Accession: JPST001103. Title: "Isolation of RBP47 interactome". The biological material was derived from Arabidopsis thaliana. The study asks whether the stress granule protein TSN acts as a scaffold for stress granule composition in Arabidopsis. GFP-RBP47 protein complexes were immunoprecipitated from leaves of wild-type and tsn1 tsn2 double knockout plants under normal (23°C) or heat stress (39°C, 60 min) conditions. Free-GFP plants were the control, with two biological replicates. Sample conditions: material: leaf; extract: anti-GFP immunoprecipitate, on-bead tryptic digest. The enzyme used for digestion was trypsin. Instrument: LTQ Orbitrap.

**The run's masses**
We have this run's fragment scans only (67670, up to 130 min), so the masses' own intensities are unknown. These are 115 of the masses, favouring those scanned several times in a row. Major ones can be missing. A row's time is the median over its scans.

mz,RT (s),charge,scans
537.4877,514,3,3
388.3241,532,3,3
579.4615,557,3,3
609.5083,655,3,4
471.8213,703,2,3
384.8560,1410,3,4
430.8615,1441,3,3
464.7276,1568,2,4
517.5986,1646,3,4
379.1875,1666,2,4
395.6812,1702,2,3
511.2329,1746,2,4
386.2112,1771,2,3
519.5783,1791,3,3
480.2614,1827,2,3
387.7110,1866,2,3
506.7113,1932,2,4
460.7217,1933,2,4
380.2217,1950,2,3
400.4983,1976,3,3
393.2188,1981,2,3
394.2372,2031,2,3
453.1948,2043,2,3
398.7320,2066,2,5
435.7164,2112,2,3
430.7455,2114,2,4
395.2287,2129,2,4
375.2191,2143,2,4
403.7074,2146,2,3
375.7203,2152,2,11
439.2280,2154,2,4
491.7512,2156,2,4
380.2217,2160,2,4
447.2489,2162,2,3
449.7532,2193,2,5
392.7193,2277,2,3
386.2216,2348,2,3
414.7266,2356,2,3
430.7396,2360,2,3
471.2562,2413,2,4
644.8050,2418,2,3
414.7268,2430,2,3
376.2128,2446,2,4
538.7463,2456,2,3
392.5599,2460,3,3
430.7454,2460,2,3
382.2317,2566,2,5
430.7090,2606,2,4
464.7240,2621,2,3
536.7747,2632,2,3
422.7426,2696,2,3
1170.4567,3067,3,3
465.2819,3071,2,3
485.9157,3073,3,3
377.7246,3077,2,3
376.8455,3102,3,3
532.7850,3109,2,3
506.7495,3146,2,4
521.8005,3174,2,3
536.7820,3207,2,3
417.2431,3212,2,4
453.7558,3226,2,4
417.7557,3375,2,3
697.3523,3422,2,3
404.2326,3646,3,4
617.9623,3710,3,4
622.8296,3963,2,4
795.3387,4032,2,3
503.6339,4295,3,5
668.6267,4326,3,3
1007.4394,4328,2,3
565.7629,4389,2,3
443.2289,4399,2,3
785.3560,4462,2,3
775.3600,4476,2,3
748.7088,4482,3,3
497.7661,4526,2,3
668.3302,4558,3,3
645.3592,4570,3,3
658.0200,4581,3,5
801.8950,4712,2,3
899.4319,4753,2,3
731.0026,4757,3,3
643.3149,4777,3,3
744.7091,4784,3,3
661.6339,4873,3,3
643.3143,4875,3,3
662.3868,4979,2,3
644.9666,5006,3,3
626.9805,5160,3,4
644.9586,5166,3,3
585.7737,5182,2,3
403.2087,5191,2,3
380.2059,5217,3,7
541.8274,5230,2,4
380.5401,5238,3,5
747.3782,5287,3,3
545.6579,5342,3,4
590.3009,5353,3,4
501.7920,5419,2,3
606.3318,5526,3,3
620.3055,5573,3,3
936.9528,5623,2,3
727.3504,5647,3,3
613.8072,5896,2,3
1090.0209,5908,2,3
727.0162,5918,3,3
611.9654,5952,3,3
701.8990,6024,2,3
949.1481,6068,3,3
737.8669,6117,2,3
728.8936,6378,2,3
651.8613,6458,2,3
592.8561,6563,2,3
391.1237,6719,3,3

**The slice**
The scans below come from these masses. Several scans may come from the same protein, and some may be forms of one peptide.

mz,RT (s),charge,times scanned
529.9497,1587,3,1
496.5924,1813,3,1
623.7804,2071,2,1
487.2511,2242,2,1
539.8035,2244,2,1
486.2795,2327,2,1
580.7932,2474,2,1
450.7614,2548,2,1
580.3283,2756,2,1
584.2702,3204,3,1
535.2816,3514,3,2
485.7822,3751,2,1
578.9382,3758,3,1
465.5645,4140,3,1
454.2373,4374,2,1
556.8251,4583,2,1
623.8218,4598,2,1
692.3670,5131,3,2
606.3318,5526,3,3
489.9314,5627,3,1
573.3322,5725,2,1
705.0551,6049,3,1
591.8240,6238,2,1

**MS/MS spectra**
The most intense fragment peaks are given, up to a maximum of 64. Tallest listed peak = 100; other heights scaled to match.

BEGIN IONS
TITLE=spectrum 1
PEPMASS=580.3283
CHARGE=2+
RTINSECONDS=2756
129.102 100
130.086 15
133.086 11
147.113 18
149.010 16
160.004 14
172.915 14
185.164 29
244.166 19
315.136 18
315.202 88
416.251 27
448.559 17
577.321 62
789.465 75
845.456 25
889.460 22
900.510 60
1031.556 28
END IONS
Best hit: KMGSGGLITPAK (90%)
Source protein: Probable nucleolar protein 5-2 (NOP5-2, Q9MAB3)
Fragment matches: 129.10 -> y1-18, 130.09 -> y1-17, 147.11 -> y1, 315.20 -> y3, 416.25 -> y4, 845.46 -> b9, 900.51 -> y10, 1031.56 -> y11

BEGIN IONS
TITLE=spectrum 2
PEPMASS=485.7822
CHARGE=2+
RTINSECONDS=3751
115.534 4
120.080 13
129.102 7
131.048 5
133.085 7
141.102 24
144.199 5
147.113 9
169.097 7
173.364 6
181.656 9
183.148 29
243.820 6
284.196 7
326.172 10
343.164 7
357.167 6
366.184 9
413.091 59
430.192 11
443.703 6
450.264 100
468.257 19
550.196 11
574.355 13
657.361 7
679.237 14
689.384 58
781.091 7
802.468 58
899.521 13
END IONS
Best hit: APIDSNLLK (99%)
Source protein: Triose phosphate/phosphate translocator TPT, chloroplastic (TPT, Q9ZSR7)
Fragment matches: 129.10 -> y1-18, 141.10 -> a2, 147.11 -> y1, 169.10 -> b2, 326.17 -> internal PID, 430.19 -> internal IDSN, 450.26 -> y8^2, 574.36 -> y5, 689.38 -> y6, 802.47 -> y7, 899.52 -> y8

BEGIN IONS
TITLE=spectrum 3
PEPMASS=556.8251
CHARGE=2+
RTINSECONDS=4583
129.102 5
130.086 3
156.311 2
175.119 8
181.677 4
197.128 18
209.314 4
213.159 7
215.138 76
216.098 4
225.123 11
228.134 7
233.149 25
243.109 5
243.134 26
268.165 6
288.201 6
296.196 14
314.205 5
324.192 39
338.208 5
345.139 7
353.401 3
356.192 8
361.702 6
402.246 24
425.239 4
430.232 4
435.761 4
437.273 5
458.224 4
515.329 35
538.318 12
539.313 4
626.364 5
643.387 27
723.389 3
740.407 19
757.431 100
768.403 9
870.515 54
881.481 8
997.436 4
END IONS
Best hit: ELINQLNIR (99%)
Source protein: Small ribosomal subunit protein uS15c (rps15, P56805)
Fragment matches: 175.12 -> y1, 215.14 -> a2, 225.12 -> b2-18, 228.13 -> internal IN, 243.11 -> internal NQ, 243.13 -> b2, 288.20 -> y2, 338.21 -> b3-18, 356.19 -> internal INQ, 402.25 -> y3, 435.76 -> y7^2, 515.33 -> y4, 626.36 -> y5-17, 643.39 -> y5, 740.41 -> y6-17, 757.43 -> y6, 870.52 -> y7

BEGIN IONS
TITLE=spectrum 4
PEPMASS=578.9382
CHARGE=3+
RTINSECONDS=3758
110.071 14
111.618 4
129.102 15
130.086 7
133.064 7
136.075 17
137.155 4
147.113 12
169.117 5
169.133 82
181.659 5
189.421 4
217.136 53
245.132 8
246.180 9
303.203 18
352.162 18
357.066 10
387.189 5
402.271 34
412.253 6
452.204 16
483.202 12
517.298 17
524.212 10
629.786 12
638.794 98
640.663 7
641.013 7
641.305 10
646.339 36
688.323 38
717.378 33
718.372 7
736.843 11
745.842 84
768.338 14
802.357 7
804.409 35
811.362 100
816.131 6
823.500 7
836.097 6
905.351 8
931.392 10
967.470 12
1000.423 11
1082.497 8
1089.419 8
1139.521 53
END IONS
Best hit: LMDVHGDYSAEDVGVK (99%)
Source protein: Small ribosomal subunit protein eS1z (RPS3AA, Q9CAV0)
Fragment matches: 110.07 -> imm. H, 129.10 -> y1-18, 130.09 -> y1-17, 136.08 -> imm. Y, 147.11 -> y1, 217.14 -> a2, 245.13 -> b2, 246.18 -> y2, 303.20 -> y3, 352.16 -> internal DVH, 402.27 -> y4, 483.20 -> internal MDVH, 517.30 -> y5, 629.79 -> y12-18^2, 638.79 -> y12^2, 646.34 -> y6, 688.32 -> y13^2, 717.38 -> y7, 745.84 -> y14^2, 768.34 -> b7, 802.36 -> y15-18^2, 804.41 -> y8, 811.36 -> y15^2, 931.39 -> b8, 967.47 -> y9, 1000.42 -> b9-18, 1082.50 -> y10, 1139.52 -> y11

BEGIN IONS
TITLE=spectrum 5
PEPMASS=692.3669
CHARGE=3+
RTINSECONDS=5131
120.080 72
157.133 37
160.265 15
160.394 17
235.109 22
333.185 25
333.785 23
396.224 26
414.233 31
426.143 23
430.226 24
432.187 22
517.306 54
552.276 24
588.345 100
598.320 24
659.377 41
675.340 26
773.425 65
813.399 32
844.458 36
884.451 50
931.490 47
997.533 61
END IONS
Best hit: ALAGQKDEALFSANAAALASR (99%)
Source protein: 5-methyltetrahydropteroyltriglutamate--homocysteine methyltransferase 1 (MS1, O50008)
Fragment matches: 120.08 -> imm. F, 157.13 -> a2, 333.19 -> y3, 517.31 -> y5, 588.35 -> y6, 659.38 -> y7, 773.43 -> y8, 813.40 -> b8, 844.46 -> y9, 884.45 -> b9, 931.49 -> y10, 997.53 -> b10

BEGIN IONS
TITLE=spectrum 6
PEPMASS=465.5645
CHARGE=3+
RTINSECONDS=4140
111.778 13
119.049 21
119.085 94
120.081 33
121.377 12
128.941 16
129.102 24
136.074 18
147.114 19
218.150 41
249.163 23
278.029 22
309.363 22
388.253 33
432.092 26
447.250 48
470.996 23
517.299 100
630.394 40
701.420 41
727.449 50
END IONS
Best hit: FDNTSEALEAVAK (99%)
Source protein: Probable nucleolar protein 5-2 (NOP5-2, Q9MAB3)
Fragment matches: 120.08 -> imm. F, 129.10 -> y1-18, 147.11 -> y1, 218.15 -> y2, 388.25 -> y4, 517.30 -> y5, 630.39 -> y6, 701.42 -> y7

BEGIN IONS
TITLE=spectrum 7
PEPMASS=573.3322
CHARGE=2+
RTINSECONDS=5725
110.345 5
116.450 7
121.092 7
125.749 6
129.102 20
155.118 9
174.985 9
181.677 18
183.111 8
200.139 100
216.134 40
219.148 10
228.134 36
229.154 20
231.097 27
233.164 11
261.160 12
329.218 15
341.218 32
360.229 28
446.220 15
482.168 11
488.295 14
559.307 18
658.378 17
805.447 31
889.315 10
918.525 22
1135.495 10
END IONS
Best hit: NILFVISKPD (99%)
Source protein: Nascent polypeptide-associated complex subunit alpha-like protein 1 (At3g12390, Q9LHG9) (or a close relative)
Fragment matches: 200.14 -> a2, 216.13 -> internal SK, 228.13 -> b2, 231.10 -> y2, 233.16 -> internal LF-28, 261.16 -> internal LF, 329.22 -> internal ISK, 341.22 -> b3, 360.23 -> internal LFV, 446.22 -> y4, 488.30 -> b4, 559.31 -> y5, 658.38 -> y6, 805.45 -> y7, 918.53 -> y8

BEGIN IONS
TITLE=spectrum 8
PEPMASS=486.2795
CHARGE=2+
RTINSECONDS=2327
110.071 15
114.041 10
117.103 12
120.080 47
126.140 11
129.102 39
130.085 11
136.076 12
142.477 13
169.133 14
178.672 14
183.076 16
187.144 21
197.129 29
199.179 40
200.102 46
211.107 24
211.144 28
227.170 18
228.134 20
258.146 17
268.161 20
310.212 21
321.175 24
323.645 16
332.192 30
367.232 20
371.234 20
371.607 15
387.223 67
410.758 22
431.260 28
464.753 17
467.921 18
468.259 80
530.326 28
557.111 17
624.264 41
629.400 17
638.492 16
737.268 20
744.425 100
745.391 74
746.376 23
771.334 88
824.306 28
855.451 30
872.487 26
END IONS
Best hit: VQDVVVGQK (99%)
Source protein: hypothetical protein (AT9943_LOCUS4134, A0A7G2E1R0)
Fragment matches: 129.10 -> y1-18, 130.09 -> y1-17, 211.11 -> b2-17, 228.13 -> b2, 258.15 -> y2-17, 332.19 -> y3, 431.26 -> y4, 530.33 -> y5, 629.40 -> y6, 744.43 -> y7, 855.45 -> y8-17, 872.49 -> y8

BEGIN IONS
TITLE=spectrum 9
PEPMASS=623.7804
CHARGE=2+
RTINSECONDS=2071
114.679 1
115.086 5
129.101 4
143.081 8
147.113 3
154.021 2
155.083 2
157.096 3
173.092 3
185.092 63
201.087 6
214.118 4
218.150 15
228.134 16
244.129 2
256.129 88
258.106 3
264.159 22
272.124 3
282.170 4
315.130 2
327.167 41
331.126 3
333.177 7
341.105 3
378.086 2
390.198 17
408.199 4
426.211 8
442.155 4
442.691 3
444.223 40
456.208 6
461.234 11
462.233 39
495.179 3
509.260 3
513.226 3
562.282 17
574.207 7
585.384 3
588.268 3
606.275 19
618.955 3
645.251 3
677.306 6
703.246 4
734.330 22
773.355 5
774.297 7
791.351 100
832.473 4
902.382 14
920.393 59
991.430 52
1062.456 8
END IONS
Best hit: [Acetyl]-AAAAEGGDTAGDAK (90%)
Source protein: Triose phosphate/phosphate translocator TPT, chloroplastic (TPT, Q9ZSR7)
Fragment matches: 115.09 -> internal AA-28, 129.10 -> y1-18, 143.08 -> internal AA, 147.11 -> y1, 155.08 -> internal TA-18, 157.10 -> a2, 173.09 -> internal TA, 185.09 -> b2, 201.09 -> internal AE, 214.12 -> internal AAA, 218.15 -> y2, 228.13 -> a3, 256.13 -> b3, 258.11 -> internal AEG, 272.12 -> internal AAE, 315.13 -> internal AEGG, 327.17 -> b4, 331.13 -> internal GGDT, 333.18 -> y3, 390.20 -> y4, 456.21 -> b5, 461.23 -> y5, 513.23 -> b6, 562.28 -> y6, 677.31 -> y7, 734.33 -> y8, 791.35 -> y9, 902.38 -> y10-18, 920.39 -> y10, 991.43 -> y11

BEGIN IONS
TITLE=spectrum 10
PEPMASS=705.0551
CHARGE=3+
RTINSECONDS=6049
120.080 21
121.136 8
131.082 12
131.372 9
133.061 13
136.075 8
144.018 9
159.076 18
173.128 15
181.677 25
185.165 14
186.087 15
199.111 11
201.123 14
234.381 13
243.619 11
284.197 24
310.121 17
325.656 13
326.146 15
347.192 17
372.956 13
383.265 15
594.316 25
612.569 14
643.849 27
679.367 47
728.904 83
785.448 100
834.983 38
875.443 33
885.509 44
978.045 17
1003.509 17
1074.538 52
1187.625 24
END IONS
Best hit: GTGQTVIVAVLAQGEKVDEAK (99%)
Source protein: Large ribosomal subunit protein uL1c (RPL1, Q9LY66)
Fragment matches: 131.08 -> a2, 159.08 -> b2, 186.09 -> internal GQ, 201.12 -> y2-17, 284.20 -> internal IVA, 326.15 -> b4-18, 347.19 -> y3, 383.27 -> internal VIVA, 594.32 -> y11^2, 643.85 -> y12^2, 679.37 -> y13^2, 728.90 -> y14^2, 785.45 -> y15^2, 834.98 -> y16^2, 875.44 -> y8, 885.51 -> y17^2, 978.05 -> y19^2, 1003.51 -> y9, 1074.54 -> y10, 1187.63 -> y11

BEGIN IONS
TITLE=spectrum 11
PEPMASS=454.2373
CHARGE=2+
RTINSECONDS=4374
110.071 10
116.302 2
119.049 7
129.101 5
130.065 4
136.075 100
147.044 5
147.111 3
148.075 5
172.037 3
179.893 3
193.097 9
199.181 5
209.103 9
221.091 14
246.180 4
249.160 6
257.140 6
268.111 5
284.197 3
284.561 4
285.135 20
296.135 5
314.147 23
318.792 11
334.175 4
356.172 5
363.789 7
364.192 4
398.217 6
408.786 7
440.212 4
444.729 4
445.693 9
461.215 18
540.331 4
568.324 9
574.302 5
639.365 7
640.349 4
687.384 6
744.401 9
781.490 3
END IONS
Best hit: YGLIFHAS (99%)
Source protein: Probable nucleolar protein 5-2 (NOP5-2, Q9MAB3) (or a close relative)
Fragment matches: 110.07 -> imm. H, 136.08 -> imm. Y, 193.10 -> a2, 209.10 -> internal HA, 221.09 -> b2, 257.14 -> internal FH-28, 284.20 -> internal GLI, 285.14 -> internal FH, 296.14 -> y3-18, 314.15 -> y3, 334.18 -> b3, 356.17 -> internal FHA, 398.22 -> internal IFH, 461.22 -> y4, 574.30 -> y5, 687.38 -> y6, 744.40 -> y7

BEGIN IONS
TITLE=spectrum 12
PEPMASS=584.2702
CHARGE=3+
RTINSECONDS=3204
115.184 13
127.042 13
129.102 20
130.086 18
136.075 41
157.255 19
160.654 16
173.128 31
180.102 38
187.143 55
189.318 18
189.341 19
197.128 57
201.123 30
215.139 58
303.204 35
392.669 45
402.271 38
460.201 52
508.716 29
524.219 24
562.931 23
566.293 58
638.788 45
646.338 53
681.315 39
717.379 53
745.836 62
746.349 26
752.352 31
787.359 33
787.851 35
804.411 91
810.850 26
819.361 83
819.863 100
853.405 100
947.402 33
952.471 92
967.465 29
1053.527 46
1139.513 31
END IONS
Compared with scan 4, this peptide measures about 16.00 Da heavier. The peaks in common include scan 4's y4, y6, y7, y8, y9, y11, y12^2 and y14^2. Moved by the same mass, divided by the ion's charge: that scan's b8 to 947.40, y15^2 to 819.36.
Best hit: LM[Oxidation]DVHGDYSAEDVGVK (99%)
Source protein: Small ribosomal subunit protein eS1z (RPS3AA, Q9CAV0)
Fragment matches: 129.10 -> y1-18, 130.09 -> y1-17, 136.08 -> imm. Y, 197.13 -> b2-64, 303.20 -> y3, 392.67 -> b7^2, 402.27 -> y4, 508.72 -> b9-18^2, 638.79 -> y12^2, 646.34 -> y6, 717.38 -> y7, 745.84 -> y14^2, 787.36 -> y15-64^2, 804.41 -> y8, 810.85 -> y15-17^2, 819.36 -> y15^2, 819.86 -> y15^2 iso1, 947.40 -> b8, 967.47 -> y9, 1139.51 -> y11
Apparently also in the isolation window: ITVTADGQFSK [z=2] - 215.14 -> b2, 566.29 -> y5, 752.35 -> y7, 853.41 -> y8, 952.47 -> y9, 1053.53 -> y10

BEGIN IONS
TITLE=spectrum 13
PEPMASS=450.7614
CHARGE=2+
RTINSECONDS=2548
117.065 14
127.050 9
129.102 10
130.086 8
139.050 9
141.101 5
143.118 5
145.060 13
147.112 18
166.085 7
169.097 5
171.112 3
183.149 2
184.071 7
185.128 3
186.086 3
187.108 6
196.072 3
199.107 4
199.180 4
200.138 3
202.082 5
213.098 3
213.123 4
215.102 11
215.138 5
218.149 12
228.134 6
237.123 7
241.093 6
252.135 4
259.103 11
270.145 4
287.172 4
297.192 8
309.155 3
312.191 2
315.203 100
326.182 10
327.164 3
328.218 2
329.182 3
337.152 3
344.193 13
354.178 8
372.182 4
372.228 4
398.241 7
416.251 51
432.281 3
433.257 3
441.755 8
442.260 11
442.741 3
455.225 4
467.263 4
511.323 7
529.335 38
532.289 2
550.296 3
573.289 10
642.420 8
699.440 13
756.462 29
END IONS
Compared with scan 1, this peptide measures about 259.13 Da lighter. Shared peaks include that scan's y1, y3 and y4.
Best hit: GSGGLITPAK (99%)
Source protein: Probable nucleolar protein 5-2 (NOP5-2, Q9MAB3) (or a close relative)
Fragment matches: 117.07 -> a2, 127.05 -> b2-18, 129.10 -> y1-18, 130.09 -> y1-17, 141.10 -> internal PA-28, 143.12 -> internal GL-28, 145.06 -> b2, 147.11 -> y1, 169.10 -> internal PA, 171.11 -> internal GL, 184.07 -> b3-18, 199.11 -> internal TP, 200.14 -> y2-18, 202.08 -> b3, 215.14 -> internal IT, 218.15 -> y2, 228.13 -> internal GGL, 241.09 -> b4-18, 252.14 -> internal TPA-18, 259.10 -> b4, 270.15 -> internal TPA, 297.19 -> y3-18, 312.19 -> internal ITP, 315.20 -> y3, 344.19 -> a5, 354.18 -> b5-18, 372.18 -> b5, 398.24 -> y4-18, 416.25 -> y4, 441.76 -> prec-18^2, 467.26 -> b6-18, 511.32 -> y5-18, 529.34 -> y5, 642.42 -> y6, 699.44 -> y7, 756.46 -> y8

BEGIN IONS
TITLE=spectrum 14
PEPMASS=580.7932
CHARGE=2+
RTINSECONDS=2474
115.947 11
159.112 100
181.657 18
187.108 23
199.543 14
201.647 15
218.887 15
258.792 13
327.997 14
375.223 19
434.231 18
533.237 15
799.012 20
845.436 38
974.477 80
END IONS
Best hit: SVEDANAVVEK (80%) or none of these (20%)
Source protein: Clustered mitochondria protein homolog (AT9943_LOCUS13402, A0A7G2EQQ3), if the peptide is right
Fragment matches: 159.11 -> a2, 187.11 -> b2, 375.22 -> y3, 845.44 -> y8, 974.48 -> y9

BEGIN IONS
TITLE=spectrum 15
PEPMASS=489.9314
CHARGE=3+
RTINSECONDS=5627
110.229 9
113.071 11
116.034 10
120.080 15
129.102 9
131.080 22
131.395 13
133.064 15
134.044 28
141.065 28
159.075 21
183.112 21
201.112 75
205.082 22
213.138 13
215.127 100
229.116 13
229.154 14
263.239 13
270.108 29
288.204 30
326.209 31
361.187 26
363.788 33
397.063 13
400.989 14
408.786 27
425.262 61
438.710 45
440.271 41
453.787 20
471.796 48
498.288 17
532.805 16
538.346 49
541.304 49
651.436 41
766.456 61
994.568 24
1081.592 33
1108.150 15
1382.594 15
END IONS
Best hit: GTEVSDLDLLHIR (99%)
Source protein: Probable nucleolar protein 5-2 (NOP5-2, Q9MAB3) (or a close relative)
Fragment matches: 131.08 -> a2, 141.07 -> b2-18, 159.08 -> b2, 213.14 -> y3^2, 229.12 -> internal EV, 270.11 -> b3-18, 288.20 -> y2, 425.26 -> y3, 440.27 -> y7^2, 538.35 -> y4, 541.30 -> y9^2, 651.44 -> y5, 766.46 -> y6, 994.57 -> y8, 1081.59 -> y9

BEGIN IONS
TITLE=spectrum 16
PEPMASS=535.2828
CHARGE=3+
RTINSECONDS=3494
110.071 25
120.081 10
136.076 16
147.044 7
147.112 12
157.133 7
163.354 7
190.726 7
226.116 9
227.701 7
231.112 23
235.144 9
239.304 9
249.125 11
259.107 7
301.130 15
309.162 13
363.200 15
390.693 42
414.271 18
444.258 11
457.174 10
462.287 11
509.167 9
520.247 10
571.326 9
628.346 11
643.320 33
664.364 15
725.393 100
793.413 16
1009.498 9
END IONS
Best hit: YHASAIHVPGPEVAR (90%)
Source protein: Nitrilase 1 (NIT1, P32961)
Fragment matches: 110.07 -> imm. H, 136.08 -> imm. Y, 301.13 -> b2, 363.20 -> y7^2, 390.69 -> b7^2, 571.33 -> y5, 628.35 -> y6, 643.32 -> b6, 725.39 -> y7

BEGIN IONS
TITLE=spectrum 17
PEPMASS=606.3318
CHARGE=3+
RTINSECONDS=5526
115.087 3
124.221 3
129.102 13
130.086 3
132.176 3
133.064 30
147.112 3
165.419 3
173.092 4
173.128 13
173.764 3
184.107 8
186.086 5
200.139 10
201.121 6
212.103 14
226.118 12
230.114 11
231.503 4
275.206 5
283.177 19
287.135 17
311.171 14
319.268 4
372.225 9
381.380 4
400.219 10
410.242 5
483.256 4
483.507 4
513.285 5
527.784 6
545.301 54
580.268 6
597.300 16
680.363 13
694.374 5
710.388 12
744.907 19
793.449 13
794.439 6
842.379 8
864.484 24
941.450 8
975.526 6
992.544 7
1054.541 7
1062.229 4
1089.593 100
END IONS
Best hit: AGTVTANIPQAIEEFKK (99%)
Source protein: Large ribosomal subunit protein uL1c (RPL1, Q9LY66)
Fragment matches: 129.10 -> y1-18, 130.09 -> y1-17, 147.11 -> y1, 173.09 -> internal TA, 186.09 -> internal AN, 212.10 -> b3-18, 226.12 -> internal PQ, 230.11 -> b3, 275.21 -> y2, 287.14 -> internal TAN, 311.17 -> b4-18, 400.22 -> internal TANI, 410.24 -> internal IPQA, 483.26 -> b6-18, 545.30 -> y9^2, 597.30 -> b7-18, 680.36 -> y5, 694.37 -> y12^2, 710.39 -> b8-18, 744.91 -> y13^2, 793.45 -> y6, 794.44 -> y14^2, 864.48 -> y7, 975.53 -> y8-17, 992.54 -> y8, 1089.59 -> y9

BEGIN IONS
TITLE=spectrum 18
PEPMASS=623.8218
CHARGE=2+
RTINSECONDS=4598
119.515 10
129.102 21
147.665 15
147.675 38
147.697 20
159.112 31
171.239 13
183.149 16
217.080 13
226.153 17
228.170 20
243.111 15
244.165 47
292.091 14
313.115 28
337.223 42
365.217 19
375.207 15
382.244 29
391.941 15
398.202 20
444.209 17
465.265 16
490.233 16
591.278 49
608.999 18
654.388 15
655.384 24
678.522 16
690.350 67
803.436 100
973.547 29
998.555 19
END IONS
Best hit: GDTGLLVTDMPK (99%)
Source protein: Ribosome assembly factor mrt4 (RDP1, Q94AK8)
Fragment matches: 129.10 -> y1-18, 217.08 -> internal DT, 226.15 -> y2-18, 244.17 -> y2, 313.12 -> b4-18, 375.21 -> y3, 444.21 -> b5, 490.23 -> y4, 591.28 -> y5, 690.35 -> y6, 803.44 -> y7, 973.55 -> y9

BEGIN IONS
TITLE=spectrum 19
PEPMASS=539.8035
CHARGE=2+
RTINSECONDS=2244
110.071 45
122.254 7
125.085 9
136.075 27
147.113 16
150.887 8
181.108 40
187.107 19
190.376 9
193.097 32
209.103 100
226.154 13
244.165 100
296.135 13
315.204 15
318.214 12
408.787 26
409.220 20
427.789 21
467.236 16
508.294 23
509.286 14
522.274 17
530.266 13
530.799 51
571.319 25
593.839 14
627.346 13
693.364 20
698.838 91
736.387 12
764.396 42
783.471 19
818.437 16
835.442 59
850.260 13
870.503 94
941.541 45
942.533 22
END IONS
Best hit: HASLVGQAAPK (99%)
Source protein: Probable nucleolar protein 5-2 (NOP5-2, Q9MAB3)
Fragment matches: 110.07 -> imm. H, 147.11 -> y1, 181.11 -> a2, 209.10 -> b2, 226.15 -> y2-18, 244.17 -> y2, 296.14 -> b3, 315.20 -> y3, 409.22 -> b4, 530.80 -> prec-18^2, 571.32 -> y6, 693.36 -> b7, 783.47 -> y8, 835.44 -> b9, 870.50 -> y9, 941.54 -> y10

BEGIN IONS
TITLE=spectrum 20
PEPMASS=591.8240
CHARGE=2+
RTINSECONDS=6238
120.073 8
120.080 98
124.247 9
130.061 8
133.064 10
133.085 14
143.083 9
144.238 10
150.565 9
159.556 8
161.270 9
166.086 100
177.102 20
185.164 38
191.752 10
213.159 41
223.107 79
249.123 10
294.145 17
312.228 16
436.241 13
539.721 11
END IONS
Best hit: VLVLYETAAGF (99%)
Source protein: Probable nucleolar protein 5-2 (NOP5-2, Q9MAB3)
Fragment matches: 120.08 -> imm. F, 143.08 -> internal AA, 166.09 -> y1, 185.16 -> a2, 213.16 -> b2, 223.11 -> y2, 294.15 -> y3, 312.23 -> b3

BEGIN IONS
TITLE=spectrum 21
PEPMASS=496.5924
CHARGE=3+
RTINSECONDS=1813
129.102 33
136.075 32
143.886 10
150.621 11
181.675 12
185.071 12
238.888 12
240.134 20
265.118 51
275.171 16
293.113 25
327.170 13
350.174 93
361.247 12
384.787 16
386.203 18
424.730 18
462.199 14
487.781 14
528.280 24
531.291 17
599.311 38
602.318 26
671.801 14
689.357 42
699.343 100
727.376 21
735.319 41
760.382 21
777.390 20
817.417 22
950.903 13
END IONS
Best hit: AKDAAAAAGASAQQAGK with an M+1 precursor (99%)
Source protein: Stress-induced protein KIN2 (KIN2, P31169)
Fragment matches: 129.10 -> y1-18, 275.17 -> y3, 327.17 -> b8-17^2, 386.20 -> b4, 528.28 -> b6, 531.29 -> y5, 599.31 -> b7, 602.32 -> y6, 689.36 -> y7, 727.38 -> b9, 760.38 -> y8, 817.42 -> y9

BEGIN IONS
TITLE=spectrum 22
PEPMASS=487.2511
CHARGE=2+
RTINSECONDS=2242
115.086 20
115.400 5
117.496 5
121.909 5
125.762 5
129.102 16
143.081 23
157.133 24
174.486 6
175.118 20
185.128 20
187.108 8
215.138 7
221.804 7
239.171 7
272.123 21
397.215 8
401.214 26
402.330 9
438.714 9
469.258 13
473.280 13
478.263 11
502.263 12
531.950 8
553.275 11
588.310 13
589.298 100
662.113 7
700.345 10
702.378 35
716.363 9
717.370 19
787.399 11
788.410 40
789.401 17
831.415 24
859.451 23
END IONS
Best hit: AAEISTPER (99%)
Source protein: Sister chromatid cohesion protein PDS5 homolog C (PDS5C, Q8GUP3)
Fragment matches: 115.09 -> a2, 143.08 -> b2, 175.12 -> y1, 272.12 -> b3, 401.21 -> y3, 502.26 -> y4, 589.30 -> y5, 702.38 -> y6, 831.42 -> y7

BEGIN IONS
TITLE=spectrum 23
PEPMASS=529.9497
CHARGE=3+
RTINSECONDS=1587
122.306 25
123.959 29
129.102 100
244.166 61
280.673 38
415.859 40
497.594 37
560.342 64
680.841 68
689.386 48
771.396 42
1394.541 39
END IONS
Best hit: KVVGSDNAQESTKPK (90%)
Source protein: Sister chromatid cohesion protein PDS5 homolog C (PDS5C, Q8GUP3)
Fragment matches: 129.10 -> y1-18, 244.17 -> y2, 280.67 -> y5^2, 560.34 -> y5, 680.84 -> y13^2, 689.39 -> y6, 771.40 -> b8

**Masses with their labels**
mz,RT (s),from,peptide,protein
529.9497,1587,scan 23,KVVGSDNAQESTKPK,PDS5C
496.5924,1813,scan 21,AKDAAAAAGASAQQAGK with an M+1 precursor,KIN2
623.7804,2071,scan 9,[Acetyl]-AAAAEGGDTAGDAK,TPT
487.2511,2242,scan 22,AAEISTPER,PDS5C
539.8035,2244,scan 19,HASLVGQAAPK,NOP5-2
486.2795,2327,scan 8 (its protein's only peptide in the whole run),VQDVVVGQK,hypothetical protein (A0A7G2E1R0) (rests on one peptide)
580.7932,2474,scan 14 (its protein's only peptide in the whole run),SVEDANAVVEK (uncertain),"Clustered mitochondria protein homolog (A0A7G2EQQ3), if the peptide is right (rests on one peptide)"
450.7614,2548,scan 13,GSGGLITPAK,NOP5-2 (or a close relative)
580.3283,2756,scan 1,KMGSGGLITPAK,NOP5-2
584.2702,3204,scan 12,LM[Oxidation]DVHGDYSAEDVGVK,RPS3AA
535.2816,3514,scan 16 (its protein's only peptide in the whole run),YHASAIHVPGPEVAR,NIT1 (rests on one peptide)
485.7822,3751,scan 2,APIDSNLLK,TPT
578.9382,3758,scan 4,LMDVHGDYSAEDVGVK,RPS3AA
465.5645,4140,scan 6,FDNTSEALEAVAK,NOP5-2
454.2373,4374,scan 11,YGLIFHAS,NOP5-2 (or a close relative)
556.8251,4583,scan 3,ELINQLNIR,rps15
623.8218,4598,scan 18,GDTGLLVTDMPK,RDP1
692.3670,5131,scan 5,ALAGQKDEALFSANAAALASR,MS1
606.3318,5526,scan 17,AGTVTANIPQAIEEFKK,RPL1
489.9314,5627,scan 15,GTEVSDLDLLHIR,NOP5-2 (or a close relative)
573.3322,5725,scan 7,NILFVISKPD,At3g12390 (or a close relative)
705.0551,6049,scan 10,GTGQTVIVAVLAQGEKVDEAK,RPL1
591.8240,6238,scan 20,VLVLYETAAGF,NOP5-2

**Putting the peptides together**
- Scans 1, 6, 11, 13, 15, 19 and 20: 7 peptides of Probable nucleolar protein 5-2 (NOP5-2, Q9MAB3). These scans cover residues 2-12, 51-63, 242-254, 337-352 and 423-434 of its 533 residues. 3 of the peptides could also come from a close relative.
- Scans 2 and 9: 2 peptides of Triose phosphate/phosphate translocator TPT, chloroplastic (TPT, Q9ZSR7). These scans cover residues 83-96 and 163-171 of its 410 residues.
- Scans 10 and 17: 2 peptides of Large ribosomal subunit protein uL1c (RPL1, Q9LY66). These scans cover residues 176-196 and 250-266 of its 346 residues.
- Scans 22 and 23: 2 peptides of Sister chromatid cohesion protein PDS5 homolog C (PDS5C, Q8GUP3). These scans cover residues 284-292 and 524-538 of its 873 residues.